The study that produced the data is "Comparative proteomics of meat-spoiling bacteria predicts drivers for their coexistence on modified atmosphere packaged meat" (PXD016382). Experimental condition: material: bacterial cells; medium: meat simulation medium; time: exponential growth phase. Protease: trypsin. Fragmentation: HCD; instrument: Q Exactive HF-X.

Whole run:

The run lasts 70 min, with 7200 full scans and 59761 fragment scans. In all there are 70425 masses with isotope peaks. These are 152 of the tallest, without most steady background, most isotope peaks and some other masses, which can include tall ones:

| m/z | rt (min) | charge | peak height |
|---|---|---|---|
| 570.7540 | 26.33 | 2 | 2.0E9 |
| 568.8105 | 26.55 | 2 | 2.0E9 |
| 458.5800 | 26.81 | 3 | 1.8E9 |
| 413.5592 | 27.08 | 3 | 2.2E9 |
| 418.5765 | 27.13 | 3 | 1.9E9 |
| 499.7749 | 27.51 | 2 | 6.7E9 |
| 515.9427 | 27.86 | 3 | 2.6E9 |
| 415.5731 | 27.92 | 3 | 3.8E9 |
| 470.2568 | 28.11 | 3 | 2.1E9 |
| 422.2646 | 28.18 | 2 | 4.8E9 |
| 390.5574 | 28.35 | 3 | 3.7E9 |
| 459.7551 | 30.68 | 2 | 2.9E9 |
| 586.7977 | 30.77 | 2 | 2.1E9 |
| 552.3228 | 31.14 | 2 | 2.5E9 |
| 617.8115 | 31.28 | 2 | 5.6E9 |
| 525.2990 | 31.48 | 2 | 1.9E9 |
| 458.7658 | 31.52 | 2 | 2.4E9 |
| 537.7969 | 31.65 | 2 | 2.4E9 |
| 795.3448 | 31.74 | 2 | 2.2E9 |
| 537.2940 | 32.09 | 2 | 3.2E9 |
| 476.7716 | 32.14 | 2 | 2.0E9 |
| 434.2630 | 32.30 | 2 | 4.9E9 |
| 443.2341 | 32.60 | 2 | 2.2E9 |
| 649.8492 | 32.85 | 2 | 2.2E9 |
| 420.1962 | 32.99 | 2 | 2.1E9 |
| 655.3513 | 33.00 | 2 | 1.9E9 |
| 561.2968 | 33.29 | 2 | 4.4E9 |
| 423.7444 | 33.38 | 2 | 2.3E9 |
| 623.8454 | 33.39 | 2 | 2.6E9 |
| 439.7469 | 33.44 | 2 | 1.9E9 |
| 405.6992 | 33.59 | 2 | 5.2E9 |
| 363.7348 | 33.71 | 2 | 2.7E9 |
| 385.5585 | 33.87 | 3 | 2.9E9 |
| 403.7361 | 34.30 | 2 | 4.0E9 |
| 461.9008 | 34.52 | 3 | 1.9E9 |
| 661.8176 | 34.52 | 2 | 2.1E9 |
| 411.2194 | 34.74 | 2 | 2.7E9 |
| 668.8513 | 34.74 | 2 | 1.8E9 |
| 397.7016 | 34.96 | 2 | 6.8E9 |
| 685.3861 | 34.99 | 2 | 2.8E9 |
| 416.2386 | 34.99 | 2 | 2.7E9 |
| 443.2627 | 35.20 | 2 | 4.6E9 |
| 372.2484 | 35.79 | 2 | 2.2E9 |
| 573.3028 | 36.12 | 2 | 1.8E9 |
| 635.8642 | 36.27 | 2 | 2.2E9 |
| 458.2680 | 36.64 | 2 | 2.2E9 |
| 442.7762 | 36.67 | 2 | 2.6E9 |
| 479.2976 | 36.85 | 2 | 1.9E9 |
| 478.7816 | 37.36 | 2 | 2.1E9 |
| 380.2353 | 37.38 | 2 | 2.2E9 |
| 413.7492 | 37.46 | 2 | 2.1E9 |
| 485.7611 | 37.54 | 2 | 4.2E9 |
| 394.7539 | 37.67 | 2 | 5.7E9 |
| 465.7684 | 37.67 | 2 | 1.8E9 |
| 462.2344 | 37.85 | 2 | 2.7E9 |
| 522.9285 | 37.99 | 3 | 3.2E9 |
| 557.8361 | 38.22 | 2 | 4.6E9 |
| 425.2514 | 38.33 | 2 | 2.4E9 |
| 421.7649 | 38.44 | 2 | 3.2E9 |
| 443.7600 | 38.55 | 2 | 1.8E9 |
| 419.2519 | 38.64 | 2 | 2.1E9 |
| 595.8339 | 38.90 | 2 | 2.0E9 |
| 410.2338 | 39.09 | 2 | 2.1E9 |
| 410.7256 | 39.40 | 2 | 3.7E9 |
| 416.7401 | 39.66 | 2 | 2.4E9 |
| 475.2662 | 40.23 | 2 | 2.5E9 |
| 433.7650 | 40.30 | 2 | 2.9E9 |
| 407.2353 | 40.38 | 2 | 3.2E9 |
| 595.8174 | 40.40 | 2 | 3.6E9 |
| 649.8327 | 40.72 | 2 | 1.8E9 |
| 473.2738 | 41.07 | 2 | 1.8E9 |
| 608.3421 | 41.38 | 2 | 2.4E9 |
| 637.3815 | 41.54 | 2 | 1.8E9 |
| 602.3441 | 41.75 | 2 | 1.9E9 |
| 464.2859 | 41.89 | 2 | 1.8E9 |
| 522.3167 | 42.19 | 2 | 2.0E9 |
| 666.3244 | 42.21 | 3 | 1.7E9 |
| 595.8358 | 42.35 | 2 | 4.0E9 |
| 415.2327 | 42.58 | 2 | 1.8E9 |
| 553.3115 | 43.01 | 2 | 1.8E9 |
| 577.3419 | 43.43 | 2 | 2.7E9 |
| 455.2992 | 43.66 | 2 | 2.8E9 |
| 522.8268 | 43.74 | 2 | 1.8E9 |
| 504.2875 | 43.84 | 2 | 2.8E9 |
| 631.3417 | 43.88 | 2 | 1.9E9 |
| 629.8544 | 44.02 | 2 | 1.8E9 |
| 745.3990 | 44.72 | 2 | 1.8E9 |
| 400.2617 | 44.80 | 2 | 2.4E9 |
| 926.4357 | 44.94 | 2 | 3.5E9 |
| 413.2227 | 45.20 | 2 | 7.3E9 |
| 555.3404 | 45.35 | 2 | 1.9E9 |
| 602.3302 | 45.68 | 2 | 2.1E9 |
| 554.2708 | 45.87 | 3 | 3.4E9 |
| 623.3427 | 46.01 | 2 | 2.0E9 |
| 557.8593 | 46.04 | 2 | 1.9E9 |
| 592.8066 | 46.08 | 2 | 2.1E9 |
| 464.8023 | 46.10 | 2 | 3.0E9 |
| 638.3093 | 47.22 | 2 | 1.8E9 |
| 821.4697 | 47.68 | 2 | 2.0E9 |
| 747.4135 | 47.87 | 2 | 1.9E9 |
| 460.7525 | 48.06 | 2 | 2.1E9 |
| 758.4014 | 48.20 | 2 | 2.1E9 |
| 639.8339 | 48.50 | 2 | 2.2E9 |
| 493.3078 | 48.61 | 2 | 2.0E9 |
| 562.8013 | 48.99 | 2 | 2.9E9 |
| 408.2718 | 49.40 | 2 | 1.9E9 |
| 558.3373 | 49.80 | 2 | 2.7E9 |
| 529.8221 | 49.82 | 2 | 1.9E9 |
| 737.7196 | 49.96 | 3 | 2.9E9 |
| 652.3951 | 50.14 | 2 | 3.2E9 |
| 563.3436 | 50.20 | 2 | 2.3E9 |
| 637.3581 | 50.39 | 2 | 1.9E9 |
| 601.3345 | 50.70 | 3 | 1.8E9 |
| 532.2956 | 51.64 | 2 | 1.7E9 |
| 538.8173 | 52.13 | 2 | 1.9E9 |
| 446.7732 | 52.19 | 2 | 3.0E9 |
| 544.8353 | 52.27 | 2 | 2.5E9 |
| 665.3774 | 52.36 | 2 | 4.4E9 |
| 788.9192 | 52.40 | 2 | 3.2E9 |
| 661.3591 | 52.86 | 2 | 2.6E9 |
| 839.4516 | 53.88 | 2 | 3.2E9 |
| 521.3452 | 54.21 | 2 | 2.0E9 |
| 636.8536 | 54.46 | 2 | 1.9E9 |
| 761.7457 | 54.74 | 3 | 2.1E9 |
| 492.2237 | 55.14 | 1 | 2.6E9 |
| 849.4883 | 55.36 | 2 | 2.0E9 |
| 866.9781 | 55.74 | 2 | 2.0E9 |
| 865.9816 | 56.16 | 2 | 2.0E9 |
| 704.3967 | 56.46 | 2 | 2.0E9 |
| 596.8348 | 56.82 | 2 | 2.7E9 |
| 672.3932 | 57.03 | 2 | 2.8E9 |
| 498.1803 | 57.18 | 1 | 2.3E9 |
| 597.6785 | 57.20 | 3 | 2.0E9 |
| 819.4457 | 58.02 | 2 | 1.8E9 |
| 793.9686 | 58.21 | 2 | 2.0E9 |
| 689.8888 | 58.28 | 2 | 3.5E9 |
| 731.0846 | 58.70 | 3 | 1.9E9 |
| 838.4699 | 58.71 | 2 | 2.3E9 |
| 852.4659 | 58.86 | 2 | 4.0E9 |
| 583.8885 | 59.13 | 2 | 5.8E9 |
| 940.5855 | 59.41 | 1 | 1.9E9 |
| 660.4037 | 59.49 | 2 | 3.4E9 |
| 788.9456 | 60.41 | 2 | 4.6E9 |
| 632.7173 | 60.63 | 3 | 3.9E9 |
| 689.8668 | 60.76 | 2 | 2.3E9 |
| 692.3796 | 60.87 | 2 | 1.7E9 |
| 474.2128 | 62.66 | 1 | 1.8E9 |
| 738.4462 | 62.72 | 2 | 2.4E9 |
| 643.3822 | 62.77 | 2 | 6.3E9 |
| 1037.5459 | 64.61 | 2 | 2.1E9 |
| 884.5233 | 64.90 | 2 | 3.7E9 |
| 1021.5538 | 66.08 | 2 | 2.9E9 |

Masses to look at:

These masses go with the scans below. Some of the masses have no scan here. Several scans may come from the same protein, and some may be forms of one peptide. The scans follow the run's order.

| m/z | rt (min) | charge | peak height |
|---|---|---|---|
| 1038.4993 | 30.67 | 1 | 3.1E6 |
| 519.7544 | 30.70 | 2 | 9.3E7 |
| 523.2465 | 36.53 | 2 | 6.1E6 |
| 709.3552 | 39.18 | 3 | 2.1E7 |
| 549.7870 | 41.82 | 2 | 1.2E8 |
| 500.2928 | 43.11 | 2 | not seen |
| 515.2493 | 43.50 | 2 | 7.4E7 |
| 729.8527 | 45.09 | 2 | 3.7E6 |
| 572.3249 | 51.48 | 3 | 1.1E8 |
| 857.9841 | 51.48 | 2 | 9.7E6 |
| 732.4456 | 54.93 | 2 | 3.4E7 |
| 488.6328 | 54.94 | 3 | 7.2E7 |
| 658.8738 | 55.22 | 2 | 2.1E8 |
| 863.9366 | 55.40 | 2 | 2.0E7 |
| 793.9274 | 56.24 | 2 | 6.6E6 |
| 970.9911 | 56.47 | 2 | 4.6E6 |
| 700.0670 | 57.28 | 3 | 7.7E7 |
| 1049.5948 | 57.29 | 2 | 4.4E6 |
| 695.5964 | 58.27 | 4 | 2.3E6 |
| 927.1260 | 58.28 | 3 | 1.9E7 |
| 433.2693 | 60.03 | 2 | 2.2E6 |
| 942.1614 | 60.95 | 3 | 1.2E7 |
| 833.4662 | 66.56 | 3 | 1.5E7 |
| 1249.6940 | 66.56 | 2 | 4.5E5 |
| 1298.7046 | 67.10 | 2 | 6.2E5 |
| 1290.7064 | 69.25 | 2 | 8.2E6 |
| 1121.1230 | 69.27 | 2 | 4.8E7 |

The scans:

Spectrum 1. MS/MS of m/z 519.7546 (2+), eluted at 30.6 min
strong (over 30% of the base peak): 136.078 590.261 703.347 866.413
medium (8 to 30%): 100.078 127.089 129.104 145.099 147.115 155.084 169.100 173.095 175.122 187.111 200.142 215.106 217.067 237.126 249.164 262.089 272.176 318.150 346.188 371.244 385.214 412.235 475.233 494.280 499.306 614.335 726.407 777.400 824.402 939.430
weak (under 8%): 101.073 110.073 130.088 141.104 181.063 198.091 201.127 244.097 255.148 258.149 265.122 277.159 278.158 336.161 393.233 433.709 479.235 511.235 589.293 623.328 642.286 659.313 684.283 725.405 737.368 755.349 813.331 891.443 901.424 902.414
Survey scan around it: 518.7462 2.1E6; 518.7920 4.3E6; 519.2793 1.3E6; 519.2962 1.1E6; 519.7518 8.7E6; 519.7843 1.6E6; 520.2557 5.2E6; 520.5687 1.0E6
What it could be:
- ATYLDENGR (99%)
From: Proline--tRNA ligase (proS, A0A1D2LKE3)
Fragment annotation: immonium Y 136.078; a_2 145.099; b_2-18 155.084; b_2 173.095; y_1 175.122; internal TY-28 237.126; internal EN 244.097; internal YL-28 249.164; internal TY 265.122; internal YL 277.159; b_3-18 318.150; b_3 336.161; y_3 346.188; y_7^2 433.709; y_4 475.233; precursor-17^2 511.235; y_5 590.261; y_6 703.347; y_7 866.413

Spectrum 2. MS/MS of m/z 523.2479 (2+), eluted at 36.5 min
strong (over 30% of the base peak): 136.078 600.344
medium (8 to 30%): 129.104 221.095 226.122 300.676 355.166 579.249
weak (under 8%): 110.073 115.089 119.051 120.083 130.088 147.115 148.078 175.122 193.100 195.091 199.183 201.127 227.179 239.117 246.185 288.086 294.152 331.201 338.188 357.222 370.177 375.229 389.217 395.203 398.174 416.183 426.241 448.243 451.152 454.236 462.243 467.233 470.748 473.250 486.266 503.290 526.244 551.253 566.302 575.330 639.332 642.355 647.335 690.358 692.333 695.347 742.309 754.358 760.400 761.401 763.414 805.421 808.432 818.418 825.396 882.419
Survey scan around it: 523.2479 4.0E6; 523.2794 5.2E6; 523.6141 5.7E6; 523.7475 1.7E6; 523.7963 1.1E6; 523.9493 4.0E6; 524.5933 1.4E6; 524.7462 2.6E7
What it could be:
- YGADLMTM[Oxidation]K (98%)
From: Proline--tRNA ligase (proS, A0A1D2LKE3)
Fragment annotation: y_1-18 129.104; y_1-17 130.088; immonium Y 136.078; y_1 147.115; a_2 193.100; b_2 221.095; y_2 294.152; y_3-64 331.201; y_3 395.203; y_4-64 462.243; y_4 526.244; y_5-64 575.330; y_5 639.332; y_6-64 690.358; y_6 754.358; y_7-64 761.401; y_8-64 818.418; y_7 825.396; y_8 882.419
Further peaks fit a co-eluting peptide: ILKDGDYYPQEVK (3+, m/z 523.28): b_2 227.179; y_2 246.185; y_3 375.229; y_4 503.290; y_5 600.344; b_6 642.355; y_6 763.414; b_7 805.421

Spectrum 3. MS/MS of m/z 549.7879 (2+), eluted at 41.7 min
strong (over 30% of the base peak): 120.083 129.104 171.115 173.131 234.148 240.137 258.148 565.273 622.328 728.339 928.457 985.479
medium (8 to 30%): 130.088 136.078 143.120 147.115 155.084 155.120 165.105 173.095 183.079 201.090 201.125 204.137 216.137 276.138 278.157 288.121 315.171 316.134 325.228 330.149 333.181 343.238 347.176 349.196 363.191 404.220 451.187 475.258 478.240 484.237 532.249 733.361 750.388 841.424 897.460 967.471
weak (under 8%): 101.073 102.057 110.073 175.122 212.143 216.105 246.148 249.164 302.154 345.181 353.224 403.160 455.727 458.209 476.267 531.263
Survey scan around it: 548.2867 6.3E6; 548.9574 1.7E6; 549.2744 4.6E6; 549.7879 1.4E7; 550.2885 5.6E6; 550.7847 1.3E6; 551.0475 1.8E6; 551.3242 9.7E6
What it could be:
- LGSLYSEAMK (99%)
From: Proline--tRNA ligase (proS, A0A1D2LKE3)
Fragment annotation: immonium E 102.057; y_1-18 129.104; y_1-17 130.088; immonium Y 136.078; a_2 143.120; y_1 147.115; b_2 171.115; internal SL-28 173.131; internal SL 201.125; b_3-18 240.137; b_3 258.148; y_2 278.157; internal SEA 288.121; y_3 349.196; b_4-18 353.224; internal YSEA 451.187; y_8-18^2 455.727; y_4 478.240; y_9-18^2 484.237; y_5 565.273; y_6 728.339; y_7 841.424; y_8 928.457; y_9-18 967.471; y_9 985.479
Further peaks fit a co-eluting peptide: EAFQFAAEGK (2+, m/z 549.27): b_2 201.090; y_2 204.137; y_3 333.181; y_4 404.220; y_5 475.258; y_6 622.328; y_7 750.388; y_8 897.460

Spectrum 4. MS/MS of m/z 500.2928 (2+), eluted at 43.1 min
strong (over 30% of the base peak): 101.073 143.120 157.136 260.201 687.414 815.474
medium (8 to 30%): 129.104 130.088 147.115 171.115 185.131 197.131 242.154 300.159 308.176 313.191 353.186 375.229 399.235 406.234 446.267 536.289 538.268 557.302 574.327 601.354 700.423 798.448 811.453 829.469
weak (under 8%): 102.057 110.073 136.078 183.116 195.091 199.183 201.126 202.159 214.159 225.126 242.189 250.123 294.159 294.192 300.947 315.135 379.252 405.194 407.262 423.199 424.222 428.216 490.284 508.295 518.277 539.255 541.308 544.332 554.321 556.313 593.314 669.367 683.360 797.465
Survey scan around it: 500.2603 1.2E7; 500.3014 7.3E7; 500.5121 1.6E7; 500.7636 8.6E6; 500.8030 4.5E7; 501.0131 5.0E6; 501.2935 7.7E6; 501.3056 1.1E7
What it could be:
- GIEVGHIFK (98%)
From: Proline--tRNA ligase (proS, A0A1D2LKE3)
Fragment annotation: immonium E 102.057; immonium H 110.073; y_1-18 129.104; y_1-17 130.088; a_2 143.120; y_1 147.115; b_2 171.115; internal VGH 294.159; b_3 300.159; internal GHI 308.176; y_7-18^2 406.234; y_4 544.332; b_6 593.314; y_5 601.354; y_6 700.423; y_7-18 811.453; y_7 829.469
Further peaks fit a co-eluting peptide: ALQLQADLK (2+, m/z 500.30): b_2 185.131; y_2 260.201; b_3 313.191; y_3 375.229; y_4 446.267; y_5 574.327; y_6 687.414; y_7 815.474

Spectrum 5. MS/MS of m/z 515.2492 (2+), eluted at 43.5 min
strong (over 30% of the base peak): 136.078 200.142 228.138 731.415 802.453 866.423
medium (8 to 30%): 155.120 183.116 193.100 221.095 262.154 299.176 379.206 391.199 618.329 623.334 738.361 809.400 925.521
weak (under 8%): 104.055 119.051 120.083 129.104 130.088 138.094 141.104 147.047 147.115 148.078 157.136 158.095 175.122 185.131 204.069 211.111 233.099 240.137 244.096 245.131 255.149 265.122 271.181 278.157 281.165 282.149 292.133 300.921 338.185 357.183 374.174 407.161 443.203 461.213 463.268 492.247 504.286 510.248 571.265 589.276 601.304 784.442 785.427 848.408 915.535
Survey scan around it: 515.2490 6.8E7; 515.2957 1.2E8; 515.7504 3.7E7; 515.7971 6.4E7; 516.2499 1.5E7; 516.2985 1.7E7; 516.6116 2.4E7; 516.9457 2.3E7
Against scan 2, the neutral mass is about 16.00 Da lighter. The peaks in common include that scan's b_2 and y_1. Moved by the same mass: scan 2's y_2 to 278.157, y_3 to 379.206, y_4 to 510.248, y_5 to 623.334, y_6 to 738.361.
What it could be:
- YGADLMTMK (99%)
From: Proline--tRNA ligase (proS, A0A1D2LKE3)
Fragment annotation: immonium M 104.055; y_1-18 129.104; y_1-17 130.088; immonium Y 136.078; y_1 147.115; a_2 193.100; b_2 221.095; internal GAD 244.096; y_2 278.157; b_3 292.133; internal GADL 357.183; y_3 379.206; b_4 407.161; internal DLMT 461.213; y_4 510.248; y_5 623.334; y_6 738.361; y_7 809.400; y_8-18 848.408; y_8 866.423
Further peaks fit a co-eluting peptide: NLALNIESR (2+, m/z 515.29): y_1 175.122; b_2 228.138; y_2 262.154; b_3 299.176; y_3 391.199; y_4 504.286; y_5 618.329; y_6 731.415; y_7 802.453; y_8 915.535

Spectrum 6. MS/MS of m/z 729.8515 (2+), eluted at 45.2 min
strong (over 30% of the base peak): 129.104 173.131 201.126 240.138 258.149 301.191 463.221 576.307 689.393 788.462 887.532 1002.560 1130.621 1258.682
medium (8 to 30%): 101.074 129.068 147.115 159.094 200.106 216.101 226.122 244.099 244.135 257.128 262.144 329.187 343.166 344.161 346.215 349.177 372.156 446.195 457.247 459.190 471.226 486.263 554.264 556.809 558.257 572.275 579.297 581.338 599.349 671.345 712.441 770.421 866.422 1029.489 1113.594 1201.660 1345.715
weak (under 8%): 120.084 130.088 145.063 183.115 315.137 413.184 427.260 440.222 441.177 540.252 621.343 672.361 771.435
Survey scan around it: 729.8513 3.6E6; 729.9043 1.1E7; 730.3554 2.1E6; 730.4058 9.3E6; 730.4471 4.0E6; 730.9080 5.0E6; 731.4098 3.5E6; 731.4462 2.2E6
What it could be:
- WDKYGADLMTMK (90%)
From: Proline--tRNA ligase (proS, A0A1D2LKE3)
Fragment annotation: y_1-17 130.088; y_1 147.115; immonium W 159.094; b_3-17 413.184; y_10^2 579.297; y_8 866.422; y_9 1029.489

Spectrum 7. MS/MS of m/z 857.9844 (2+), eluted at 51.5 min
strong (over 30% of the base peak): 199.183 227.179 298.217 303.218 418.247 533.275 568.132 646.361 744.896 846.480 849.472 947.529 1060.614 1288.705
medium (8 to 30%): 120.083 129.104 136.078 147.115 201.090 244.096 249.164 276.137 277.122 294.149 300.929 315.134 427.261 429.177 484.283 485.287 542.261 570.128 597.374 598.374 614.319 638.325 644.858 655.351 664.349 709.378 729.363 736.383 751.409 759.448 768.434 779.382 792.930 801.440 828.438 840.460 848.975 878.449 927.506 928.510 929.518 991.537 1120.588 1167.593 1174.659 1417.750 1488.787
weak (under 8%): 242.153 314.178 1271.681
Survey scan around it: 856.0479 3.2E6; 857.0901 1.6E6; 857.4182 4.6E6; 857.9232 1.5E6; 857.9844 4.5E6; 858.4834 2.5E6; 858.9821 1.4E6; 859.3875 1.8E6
What it could be:
- LLAENNLTSLIDDRK (99%)
From: Proline--tRNA ligase (proS, A0A1D2LKE3)
Fragment annotation: y_1-18 129.104; y_1 147.115; a_2 199.183; internal AE 201.090; b_2 227.179; internal EN 244.096; b_3 298.217; y_2 303.218; internal LAE 314.178; internal AEN 315.134; y_3 418.247; b_4 427.261; internal AENN 429.177; y_4 533.275; b_6-17 638.325; y_11^2 644.858; y_5 646.361; b_6 655.351; y_12^2 709.378; y_13-17^2 736.383; y_13^2 744.896; b_7-17 751.409; y_6 759.448; b_7 768.434; y_14-17^2 792.930; y_14^2 801.440; y_7 846.480; precursor-18^2 848.975; precursor-17^2 849.472; y_8-18 929.518; y_8 947.529; y_9 1060.614; y_10 1174.659; y_11-17 1271.681; y_11 1288.705; y_12 1417.750; y_13 1488.787
Further peaks fit a co-eluting peptide: GALKTESDNEGYETFVVPDDIGGR (3+, m/z 857.09): b_3 242.153; y_7 729.363; y_8 828.438; y_9 927.506

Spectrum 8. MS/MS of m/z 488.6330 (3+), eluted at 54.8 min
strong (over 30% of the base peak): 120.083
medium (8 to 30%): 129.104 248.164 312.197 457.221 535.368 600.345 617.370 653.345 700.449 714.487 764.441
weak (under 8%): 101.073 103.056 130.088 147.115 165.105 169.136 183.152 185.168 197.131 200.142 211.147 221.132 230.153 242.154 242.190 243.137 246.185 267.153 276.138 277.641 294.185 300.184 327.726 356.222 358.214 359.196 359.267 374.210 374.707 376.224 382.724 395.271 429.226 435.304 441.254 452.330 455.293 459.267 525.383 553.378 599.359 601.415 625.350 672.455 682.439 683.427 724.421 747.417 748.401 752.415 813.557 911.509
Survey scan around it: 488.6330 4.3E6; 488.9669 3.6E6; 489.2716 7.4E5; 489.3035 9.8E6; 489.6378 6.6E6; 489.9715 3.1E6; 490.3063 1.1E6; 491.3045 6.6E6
What it could be:
- KLPLTFFQIQTK (99%)
From: Proline--tRNA ligase (proS, A0A1D2LKE3)
Fragment annotation: immonium Q 101.073; immonium F 120.083; y_1-18 129.104; y_1-17 130.088; y_1 147.115; internal LP-28 183.152; internal LP 211.147; y_2-18 230.153; internal QI 242.154; b_2 242.190; y_2 248.164; internal FQ 276.138; internal PLT-18 294.185; y_5-18^2 300.184; internal PLT 312.197; y_3-18 358.214; y_3-17 359.196; y_6-17^2 374.210; y_3 376.224; y_6^2 382.724; b_4-17 435.304; b_4 452.330; internal PLTF 459.267; a_5 525.383; b_5-18 535.368; b_5 553.378; y_5-18 599.359; y_5-17 600.345; y_5 617.370; a_6 672.455; b_6-18 682.439; b_6-17 683.427; b_6 700.449; y_6-17 747.417; y_6 764.441; y_7 911.509
Further peaks fit a co-eluting peptide: RGDGAPVVIIELVK (3+, m/z 489.30): y_2 246.185; b_5 457.221; b_7 653.345; y_6 714.487; b_8 752.415; y_7 813.557

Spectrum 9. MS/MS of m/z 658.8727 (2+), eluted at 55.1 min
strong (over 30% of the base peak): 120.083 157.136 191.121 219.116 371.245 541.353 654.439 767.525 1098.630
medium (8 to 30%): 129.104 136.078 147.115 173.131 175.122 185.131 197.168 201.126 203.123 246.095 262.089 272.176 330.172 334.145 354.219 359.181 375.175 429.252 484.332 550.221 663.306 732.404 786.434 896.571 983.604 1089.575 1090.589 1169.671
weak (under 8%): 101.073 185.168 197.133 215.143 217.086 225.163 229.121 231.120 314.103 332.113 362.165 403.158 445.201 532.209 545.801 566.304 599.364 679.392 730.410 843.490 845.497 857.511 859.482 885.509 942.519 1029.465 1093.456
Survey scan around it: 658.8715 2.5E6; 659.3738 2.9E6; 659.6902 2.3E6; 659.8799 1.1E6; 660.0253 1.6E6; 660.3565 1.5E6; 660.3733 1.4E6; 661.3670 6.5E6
What it could be:
- FADSELIGLPVR (99%)
From: Proline--tRNA ligase (proS, A0A1D2LKE3)
Fragment annotation: immonium F 120.083; y_1 175.122; a_2 191.121; internal PV 197.133; internal SE 217.086; b_2 219.116; internal DSE-18 314.103; internal SEL 330.172; internal DSE 332.113; b_3 334.145; y_3-17 354.219; y_3 371.245; internal DSEL 445.201; y_4 484.332; b_5-18 532.209; y_5 541.353; b_5 550.221; y_6 654.439; b_6 663.306; y_7 767.525; y_8 896.571; y_9 983.604; y_10 1098.630; y_11 1169.671

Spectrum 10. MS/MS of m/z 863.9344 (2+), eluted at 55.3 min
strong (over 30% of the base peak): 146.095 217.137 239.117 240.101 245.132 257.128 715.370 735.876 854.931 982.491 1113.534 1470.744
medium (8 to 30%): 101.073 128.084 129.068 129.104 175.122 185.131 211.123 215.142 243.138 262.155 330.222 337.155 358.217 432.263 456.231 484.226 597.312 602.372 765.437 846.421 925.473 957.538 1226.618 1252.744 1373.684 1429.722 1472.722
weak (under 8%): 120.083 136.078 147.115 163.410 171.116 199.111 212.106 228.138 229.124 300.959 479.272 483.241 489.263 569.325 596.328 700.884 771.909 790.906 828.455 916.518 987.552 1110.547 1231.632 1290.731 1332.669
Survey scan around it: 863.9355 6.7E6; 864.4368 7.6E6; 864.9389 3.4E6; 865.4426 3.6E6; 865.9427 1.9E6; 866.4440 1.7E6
What it could be:
- QQPFIMGC[Carbamidomethyl]YGLGISR (99%)
From: Proline--tRNA ligase (proS, A0A1D2LKE3)
Fragment annotation: a_1 101.073; immonium F 120.083; immonium Y 136.078; internal GL 171.116; y_1 175.122; internal PF-28 217.137; internal GLG 228.138; b_2-18 239.117; b_2-17 240.101; internal PF 245.132; b_2 257.128; y_2 262.155; b_3-17 337.155; y_3-17 358.217; y_4 432.263; b_4-18 483.241; b_4-17 484.226; internal PFIM 489.263; b_5-18 596.328; b_5-17 597.312; y_6 602.372; y_13^2 735.876; y_7 765.437; y_14-18^2 790.906; precursor-18^2 854.931; y_8 925.473; y_9 982.491; y_10 1113.534; y_11 1226.618; y_12 1373.684; y_13 1470.744
Further peaks fit a co-eluting peptide: LAIPTDEAELDIEAVK (2+, m/z 863.97): y_1 147.115; b_2 185.131; y_8 916.518; y_9 987.552; y_12 1332.669; y_13 1429.722

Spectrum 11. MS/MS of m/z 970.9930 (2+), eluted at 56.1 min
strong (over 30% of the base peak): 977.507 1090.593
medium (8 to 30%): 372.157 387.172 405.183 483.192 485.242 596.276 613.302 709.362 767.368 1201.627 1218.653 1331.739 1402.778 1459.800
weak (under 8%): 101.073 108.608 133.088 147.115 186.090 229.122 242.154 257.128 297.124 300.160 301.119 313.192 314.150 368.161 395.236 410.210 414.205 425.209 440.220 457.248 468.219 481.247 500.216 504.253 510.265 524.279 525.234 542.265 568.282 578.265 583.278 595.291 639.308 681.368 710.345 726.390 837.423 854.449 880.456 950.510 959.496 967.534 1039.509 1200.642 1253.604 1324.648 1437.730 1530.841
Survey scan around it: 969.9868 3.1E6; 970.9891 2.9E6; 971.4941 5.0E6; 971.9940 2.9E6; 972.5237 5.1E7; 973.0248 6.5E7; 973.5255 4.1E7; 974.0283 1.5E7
What it could be:
- EFQVIADVGEDTIVYDK (90%)
From: Proline--tRNA ligase (proS, A0A1D2LKE3)
Fragment annotation: immonium Q 101.073; y_1 147.115; b_3-18 387.172; b_3 405.183; y_3 425.209; b_4 504.253; y_4 524.279; b_9 959.496; y_9 1039.509; y_11 1253.604; y_12 1324.648; y_13 1437.730

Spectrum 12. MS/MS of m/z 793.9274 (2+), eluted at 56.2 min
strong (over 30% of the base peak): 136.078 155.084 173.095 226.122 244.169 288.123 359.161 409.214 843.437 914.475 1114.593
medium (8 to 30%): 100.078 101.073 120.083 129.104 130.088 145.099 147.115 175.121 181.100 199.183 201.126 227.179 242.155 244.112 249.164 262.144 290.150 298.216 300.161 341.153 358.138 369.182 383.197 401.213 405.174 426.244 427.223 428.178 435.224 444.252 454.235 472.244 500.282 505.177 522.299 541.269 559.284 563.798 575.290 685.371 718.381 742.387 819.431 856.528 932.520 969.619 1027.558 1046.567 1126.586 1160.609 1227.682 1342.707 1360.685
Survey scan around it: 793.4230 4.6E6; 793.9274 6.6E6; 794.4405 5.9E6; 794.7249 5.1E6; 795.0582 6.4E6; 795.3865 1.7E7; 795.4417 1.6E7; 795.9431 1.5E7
Against scan 7, the neutral mass is about 128.11 Da lighter. Recurring here: scan 7's b_2 and b_3. Moved by the same mass: that scan's y_7 to 718.381 (y_6 here), y_8 to 819.431 (y_7 here), y_9 to 932.520 (y_8 here), y_10 to 1046.567 (y_9 here), y_11 to 1160.609 (y_10 here).
What it could be:
- LLAENNLTSLIDDR (90%)
From: Proline--tRNA ligase (proS, A0A1D2LKE3)
Fragment annotation: y_1 175.121; a_2 199.183; b_2 227.179; y_2 290.150; b_3 298.216; y_7-18^2 401.213; y_3 405.174; y_6 718.381; y_7 819.431; y_8 932.520; y_9 1046.567; y_10 1160.609; y_12 1360.685
Further peaks fit a co-eluting peptide: ATADISIATGYIFDK (2+, m/z 793.41): y_1 147.115; b_2 173.095; y_2 262.144; b_4 359.161; y_3 409.214; b_5 472.244; y_4 522.299; b_6 559.284; y_6 742.387; y_7 843.437; y_8 914.475; y_9 1027.558; y_10 1114.593; y_11 1227.682; y_12 1342.707

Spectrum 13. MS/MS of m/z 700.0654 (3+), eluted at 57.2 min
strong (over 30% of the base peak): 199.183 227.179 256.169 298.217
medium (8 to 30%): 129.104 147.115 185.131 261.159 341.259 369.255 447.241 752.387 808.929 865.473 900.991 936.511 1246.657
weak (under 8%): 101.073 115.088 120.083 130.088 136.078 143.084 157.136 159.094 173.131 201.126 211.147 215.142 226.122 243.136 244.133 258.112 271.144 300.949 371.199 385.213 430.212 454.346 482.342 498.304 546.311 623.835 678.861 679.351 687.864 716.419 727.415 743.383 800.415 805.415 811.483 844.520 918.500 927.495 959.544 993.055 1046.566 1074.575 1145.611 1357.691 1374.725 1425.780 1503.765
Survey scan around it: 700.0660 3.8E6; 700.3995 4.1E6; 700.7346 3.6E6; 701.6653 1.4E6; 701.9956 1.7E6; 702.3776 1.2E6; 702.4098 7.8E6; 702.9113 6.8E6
What it could be:
- LLAAIIEQTADDKGLVWNK (99%)
From: Proline--tRNA ligase (proS, A0A1D2LKE3)
Fragment annotation: immonium Q 101.073; internal AA-28 115.088; y_1-18 129.104; y_1-17 130.088; internal AA 143.084; y_1 147.115; internal LA-28 157.136; immonium W 159.094; internal LA 185.131; a_2 199.183; internal IE-28 215.142; b_2 227.179; internal IE 243.136; y_2-17 244.133; internal LAA 256.169; internal EQ 258.112; y_2 261.159; b_3 298.217; a_4 341.259; b_4 369.255; internal IEQ 371.199; y_3-17 430.212; y_3 447.241; a_5 454.346; b_5 482.342; y_4 546.311; y_11^2 623.835; y_12-18^2 678.861; y_12-17^2 679.351; y_12^2 687.864; y_6 716.419; y_13-18^2 743.383; y_13^2 752.387; y_14-17^2 800.415; y_14^2 808.929; y_7 844.520; y_15^2 865.473; y_16^2 900.991; y_17^2 936.511; y_8 959.544; y_18^2 993.055; y_9 1074.575; y_10 1145.611; y_11 1246.657; y_12-17 1357.691; y_12 1374.725; y_13 1503.765

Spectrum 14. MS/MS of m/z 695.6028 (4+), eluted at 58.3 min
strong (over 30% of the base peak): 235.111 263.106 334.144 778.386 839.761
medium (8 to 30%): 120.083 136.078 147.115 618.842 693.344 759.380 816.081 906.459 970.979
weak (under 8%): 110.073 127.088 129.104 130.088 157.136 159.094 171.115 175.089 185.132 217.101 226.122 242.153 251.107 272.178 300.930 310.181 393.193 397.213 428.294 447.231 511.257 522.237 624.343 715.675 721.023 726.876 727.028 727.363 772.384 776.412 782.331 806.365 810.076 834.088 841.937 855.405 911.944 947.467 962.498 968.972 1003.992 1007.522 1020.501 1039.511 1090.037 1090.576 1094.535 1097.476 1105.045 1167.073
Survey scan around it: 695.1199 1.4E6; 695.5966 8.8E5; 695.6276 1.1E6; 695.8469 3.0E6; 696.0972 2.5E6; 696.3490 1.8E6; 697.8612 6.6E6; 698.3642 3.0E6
What it could be:
- DFALGPTHEEMVTDLLRDDINSYK (90%)
From: Proline--tRNA ligase (proS, A0A1D2LKE3)
Fragment annotation: immonium H 110.073; immonium F 120.083; y_1-18 129.104; y_1-17 130.088; immonium Y 136.078; y_1 147.115; internal AL-28 157.136; internal LG 171.115; internal AL 185.132; a_2 235.111; internal ALG 242.153; internal SY 251.107; b_2 263.106; y_2 310.181; b_3 334.144; internal GPTH 393.193; y_3 397.213; b_4 447.231; y_4 511.257; y_10^2 618.842; y_5 624.343; y_17^3 693.344; y_12^2 726.876; y_18^3 727.028; y_18^3 13C 727.363; y_19^3 759.380; y_13^2 776.412; y_20^3 778.386; y_21^3 816.081; y_22^3 839.761; y_14^2 841.937; y_15^2 906.459; y_16^2 970.979; y_17^2 1039.511; y_18^2 1090.037; y_20^2 1167.073

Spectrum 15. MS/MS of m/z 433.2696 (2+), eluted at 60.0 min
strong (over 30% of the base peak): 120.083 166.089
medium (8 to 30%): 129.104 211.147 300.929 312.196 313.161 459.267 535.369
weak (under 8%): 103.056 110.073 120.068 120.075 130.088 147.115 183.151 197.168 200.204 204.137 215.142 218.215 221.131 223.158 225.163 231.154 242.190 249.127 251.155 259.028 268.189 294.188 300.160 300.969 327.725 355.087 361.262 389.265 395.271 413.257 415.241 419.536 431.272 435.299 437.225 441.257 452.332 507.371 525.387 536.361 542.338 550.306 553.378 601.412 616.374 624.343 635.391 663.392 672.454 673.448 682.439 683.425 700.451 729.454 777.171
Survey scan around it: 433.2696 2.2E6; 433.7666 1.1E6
Compared with scan 8, this peptide measures about 598.35 Da lighter. Shared peaks include that scan's b_2, b_4, b_5 and b_6. Moved by the same mass: scan 8's y_6 to 166.089 (y_1 here), y_7 to 313.161 (y_2 here).
What it could be:
- KLPLTFF (85%)
From: Proline--tRNA ligase (proS, A0A1D2LKE3)
Fragment annotation: immonium F 120.083; y_1 166.089; internal LP-28 183.151; internal LP 211.147; internal LT 215.142; internal TF-28 221.131; b_2-17 225.163; b_2 242.190; internal TF 249.127; b_5-18^2 268.189; internal PLT-18 294.188; internal PLT 312.196; y_2 313.161; b_4-17 435.299; b_4 452.332; internal PLTF 459.267; a_5 525.387; b_5-18 535.369; b_5-17 536.361; b_5 553.378; y_5 624.343; a_6 672.454; b_6-18 682.439; b_6-17 683.425; b_6 700.451

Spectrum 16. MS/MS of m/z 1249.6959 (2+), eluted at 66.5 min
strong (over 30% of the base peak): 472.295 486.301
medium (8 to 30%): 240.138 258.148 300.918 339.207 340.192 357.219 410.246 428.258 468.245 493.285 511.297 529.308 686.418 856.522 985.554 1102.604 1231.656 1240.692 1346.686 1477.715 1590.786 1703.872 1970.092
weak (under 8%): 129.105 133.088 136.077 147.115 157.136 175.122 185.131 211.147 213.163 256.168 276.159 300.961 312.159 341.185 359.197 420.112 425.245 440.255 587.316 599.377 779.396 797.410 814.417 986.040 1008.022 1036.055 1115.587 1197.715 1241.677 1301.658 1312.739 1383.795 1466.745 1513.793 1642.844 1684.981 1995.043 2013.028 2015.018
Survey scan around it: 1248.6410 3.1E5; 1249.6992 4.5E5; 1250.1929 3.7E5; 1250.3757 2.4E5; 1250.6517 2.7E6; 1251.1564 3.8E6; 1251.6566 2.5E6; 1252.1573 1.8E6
What it could be:
- EKVATPGMTSIADLVEGLSIPIEK (99%)
From: Proline--tRNA ligase (proS, A0A1D2LKE3)
Fragment annotation: y_1-18 129.105; y_1 147.115; internal IP 211.147; internal LV 213.163; b_2-18 240.138; b_2 258.148; y_2 276.159; b_3-18 339.207; b_3-17 340.192; b_3 357.219; b_4-18 410.246; b_4 428.258; y_4 486.301; b_5-18 511.297; b_5 529.308; y_5 599.377; y_6 686.418; b_8 814.417; y_8 856.522; y_9 985.554; y_20^2 1036.055; b_11 1115.587; y_11 1197.715; precursor-18^2 1240.692; b_13 1301.658; y_12 1312.739; y_13 1383.795; b_15 1513.793; b_16 1642.844; y_16 1684.981; y_19 1970.092; b_20-18 1995.043; b_20 2013.028
Further peaks fit a co-eluting peptide: AIATEPDVILMDEPFSALDPISR (2+, m/z 1250.65): y_1 175.122; b_2 185.131; b_3 256.168; y_4 472.295; y_5 587.316; b_8 797.410; y_10 1102.604; y_13 1477.715; y_15 1703.872

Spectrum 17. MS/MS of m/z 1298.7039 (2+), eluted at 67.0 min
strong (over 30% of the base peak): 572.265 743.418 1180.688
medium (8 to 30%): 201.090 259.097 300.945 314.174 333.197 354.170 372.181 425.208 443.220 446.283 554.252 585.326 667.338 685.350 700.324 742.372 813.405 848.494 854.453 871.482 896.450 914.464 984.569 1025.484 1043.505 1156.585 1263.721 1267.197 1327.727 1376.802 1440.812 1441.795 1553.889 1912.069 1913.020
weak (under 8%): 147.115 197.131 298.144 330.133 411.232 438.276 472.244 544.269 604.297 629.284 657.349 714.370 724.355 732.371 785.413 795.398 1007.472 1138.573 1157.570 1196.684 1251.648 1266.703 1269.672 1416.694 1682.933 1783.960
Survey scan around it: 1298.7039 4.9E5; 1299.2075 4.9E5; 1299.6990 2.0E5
What it could be:
- EELAEIGATEILM[Oxidation]PVLQPAEIWK (99%)
From: Proline--tRNA ligase (proS, A0A1D2LKE3)
Fragment annotation: y_1 147.115; internal PV 197.131; internal AE 201.090; b_2 259.097; internal PAE 298.144; internal ELA 314.174; y_2 333.197; b_3-18 354.170; b_3 372.181; internal PAEI 411.232; b_4-18 425.208; internal PVLQ 438.276; b_4 443.220; y_3 446.283; a_5 544.269; b_5-18 554.252; b_5 572.265; b_6-18 667.338; b_6 685.350; b_7-18 724.355; b_7 742.372; y_6 743.418; a_8 785.413; b_8-18 795.398; b_8 813.405; y_7-17 854.453; y_7 871.482; b_9-18 896.450; b_9 914.464; y_8 984.569; b_10-18 1025.484; b_10 1043.505; b_11-18 1138.573; b_11 1156.585; y_10 1180.688; y_11-64 1263.721; precursor-64^2 1266.703; precursor-64^2 13C 1267.197; b_12 1269.672; y_11 1327.727; y_12 1440.812; y_13 1553.889; y_14 1682.933; y_17 1912.069

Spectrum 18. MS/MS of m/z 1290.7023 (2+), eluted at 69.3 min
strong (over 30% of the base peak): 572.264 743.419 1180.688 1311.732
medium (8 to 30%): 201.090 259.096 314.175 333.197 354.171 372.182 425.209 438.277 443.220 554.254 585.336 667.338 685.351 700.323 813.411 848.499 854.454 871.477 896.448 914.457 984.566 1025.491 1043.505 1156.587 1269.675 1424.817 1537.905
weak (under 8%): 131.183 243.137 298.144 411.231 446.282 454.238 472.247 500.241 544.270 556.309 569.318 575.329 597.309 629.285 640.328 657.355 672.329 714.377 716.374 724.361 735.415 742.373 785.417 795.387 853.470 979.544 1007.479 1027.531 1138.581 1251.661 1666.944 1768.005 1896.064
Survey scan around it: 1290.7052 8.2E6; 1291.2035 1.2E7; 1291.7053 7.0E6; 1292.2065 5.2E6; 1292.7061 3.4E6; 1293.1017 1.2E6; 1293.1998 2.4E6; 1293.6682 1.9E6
Relative to scan 17, this peptide measures about 16.00 Da lighter. Recurring here: scan 17's b_11, b_12, y_2, y_3, y_6, y_7, y_8 and y_10. Moved by the same mass: scan 17's y_11 to 1311.732, y_12 to 1424.817, y_13 to 1537.905, y_14 to 1666.944, y_17 to 1896.064.
What it could be:
- EELAEIGATEILMPVLQPAEIWK (99%)
From: Proline--tRNA ligase (proS, A0A1D2LKE3)
Fragment annotation: internal AE 201.090; internal EL 243.137; b_2 259.096; internal PAE 298.144; internal ELA 314.175; y_2 333.197; b_3-18 354.171; b_3 372.182; internal PAEI 411.231; b_4-18 425.209; internal PVLQ 438.277; b_4 443.220; y_3 446.282; a_5 544.270; b_5-18 554.254; b_5 572.264; y_4 575.329; internal PAEIW 597.309; a_6 657.355; b_6-18 667.338; b_6 685.351; a_7 714.377; b_7-18 724.361; b_7 742.373; y_6 743.419; a_8 785.417; b_8 813.411; y_7-18 853.470; y_7-17 854.454; y_7 871.477; b_9-18 896.448; b_9 914.457; y_8 984.566; b_10-18 1025.491; b_10 1043.505; b_11-18 1138.581; b_11 1156.587; y_10 1180.688; b_12-18 1251.661; b_12 1269.675; y_11 1311.732; y_12 1424.817; y_13 1537.905; y_14 1666.944; y_15 1768.005; y_17 1896.064

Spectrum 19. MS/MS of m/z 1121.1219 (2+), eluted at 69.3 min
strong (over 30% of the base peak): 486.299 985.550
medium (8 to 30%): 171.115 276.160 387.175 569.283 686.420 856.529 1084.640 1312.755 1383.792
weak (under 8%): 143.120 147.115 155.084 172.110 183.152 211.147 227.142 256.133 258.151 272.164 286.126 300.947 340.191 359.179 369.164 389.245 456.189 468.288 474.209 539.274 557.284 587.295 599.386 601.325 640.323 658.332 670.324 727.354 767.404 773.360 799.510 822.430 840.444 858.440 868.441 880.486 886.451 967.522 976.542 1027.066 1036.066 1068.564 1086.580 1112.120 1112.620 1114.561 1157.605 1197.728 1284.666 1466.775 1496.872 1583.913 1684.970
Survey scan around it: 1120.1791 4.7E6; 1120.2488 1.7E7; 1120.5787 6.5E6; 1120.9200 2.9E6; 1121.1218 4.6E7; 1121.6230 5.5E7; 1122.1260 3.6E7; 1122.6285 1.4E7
Compared with scan 16, this peptide measures about 257.15 Da lighter. Shared peaks include that scan's y_5, y_6, y_8, y_11, y_12, y_13, y_16 and y_20^2. Shifted by that mass: that scan's b_4 to 171.115 (b_2 here), b_5 to 272.164 (b_3 here).
What it could be:
- VATPGMTSIADLVEGLSIPIEK (99%)
From: Proline--tRNA ligase (proS, A0A1D2LKE3)
Fragment annotation: a_2 143.120; y_1 147.115; internal PG 155.084; b_2 171.115; internal IP-28 183.152; internal IP 211.147; internal TPG 256.133; y_2-18 258.151; b_3 272.164; y_2 276.160; internal PGM 286.126; internal PIE 340.191; internal TPGM 387.175; y_3 389.245; y_4-18 468.288; internal PGMTS 474.209; y_4 486.299; b_6-18 539.274; b_6 557.284; internal PGMTSI 587.295; y_5 599.386; b_7-18 640.323; b_7 658.332; y_6 686.420; b_8-18 727.354; y_7 799.510; b_9-18 840.444; y_8 856.529; y_19-18^2 976.542; y_19^2 985.550; y_20-18^2 1027.066; y_20^2 1036.066; y_10 1084.640; precursor-18^2 1112.120; precursor-18^2 13C 1112.620; b_12 1157.605; y_11 1197.728; y_12 1312.755; y_13 1383.792; y_14 1496.872; y_15 1583.913; y_16 1684.970

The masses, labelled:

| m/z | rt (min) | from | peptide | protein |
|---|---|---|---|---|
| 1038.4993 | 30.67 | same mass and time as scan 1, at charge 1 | ATYLDENGR | proS |
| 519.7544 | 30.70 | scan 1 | ATYLDENGR | proS |
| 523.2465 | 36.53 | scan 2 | YGADLMTM[Oxidation]K | proS |
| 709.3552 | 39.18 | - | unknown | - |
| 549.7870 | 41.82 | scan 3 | LGSLYSEAMK | proS |
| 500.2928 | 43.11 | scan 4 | GIEVGHIFK | proS |
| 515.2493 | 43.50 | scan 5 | YGADLMTMK | proS |
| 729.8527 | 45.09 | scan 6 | WDKYGADLMTMK | proS |
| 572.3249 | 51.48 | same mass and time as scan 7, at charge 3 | LLAENNLTSLIDDRK | proS |
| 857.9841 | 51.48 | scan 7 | LLAENNLTSLIDDRK | proS |
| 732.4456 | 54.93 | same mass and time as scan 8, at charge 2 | KLPLTFFQIQTK | proS |
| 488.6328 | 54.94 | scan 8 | KLPLTFFQIQTK | proS |
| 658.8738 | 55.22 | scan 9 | FADSELIGLPVR | proS |
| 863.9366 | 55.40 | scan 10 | QQPFIMGC[Carbamidomethyl]YGLGISR | proS |
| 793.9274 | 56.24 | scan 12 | LLAENNLTSLIDDR | proS |
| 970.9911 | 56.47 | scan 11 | EFQVIADVGEDTIVYDK | proS |
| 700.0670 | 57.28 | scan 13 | LLAAIIEQTADDKGLVWNK | proS |
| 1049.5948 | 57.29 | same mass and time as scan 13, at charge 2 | LLAAIIEQTADDKGLVWNK | proS |
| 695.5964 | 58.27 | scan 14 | DFALGPTHEEMVTDLLRDDINSYK | proS |
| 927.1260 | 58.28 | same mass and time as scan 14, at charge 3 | DFALGPTHEEMVTDLLRDDINSYK | proS |
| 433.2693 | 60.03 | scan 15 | KLPLTFF | proS |
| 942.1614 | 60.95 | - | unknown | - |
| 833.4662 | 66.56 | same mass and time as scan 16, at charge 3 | EKVATPGMTSIADLVEGLSIPIEK | proS |
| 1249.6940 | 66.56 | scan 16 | EKVATPGMTSIADLVEGLSIPIEK | proS |
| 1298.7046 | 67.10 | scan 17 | EELAEIGATEILM[Oxidation]PVLQPAEIWK | proS |
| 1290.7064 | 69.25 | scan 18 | EELAEIGATEILMPVLQPAEIWK | proS |
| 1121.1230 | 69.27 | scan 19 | VATPGMTSIADLVEGLSIPIEK | proS |

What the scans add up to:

- Scans 1, 2, 3, 4, 5, 6, 7, 8, 9, 10, 11, 12, 13, 14, 15, 16, 17, 18 and 19: 17 peptides of Proline--tRNA ligase (proS, A0A1D2LKE3). These scans cover residues 59-81, 86-97, 103-138, 209-225, 253-276, 405-466, 495-509 and 516-527 of its 566 residues.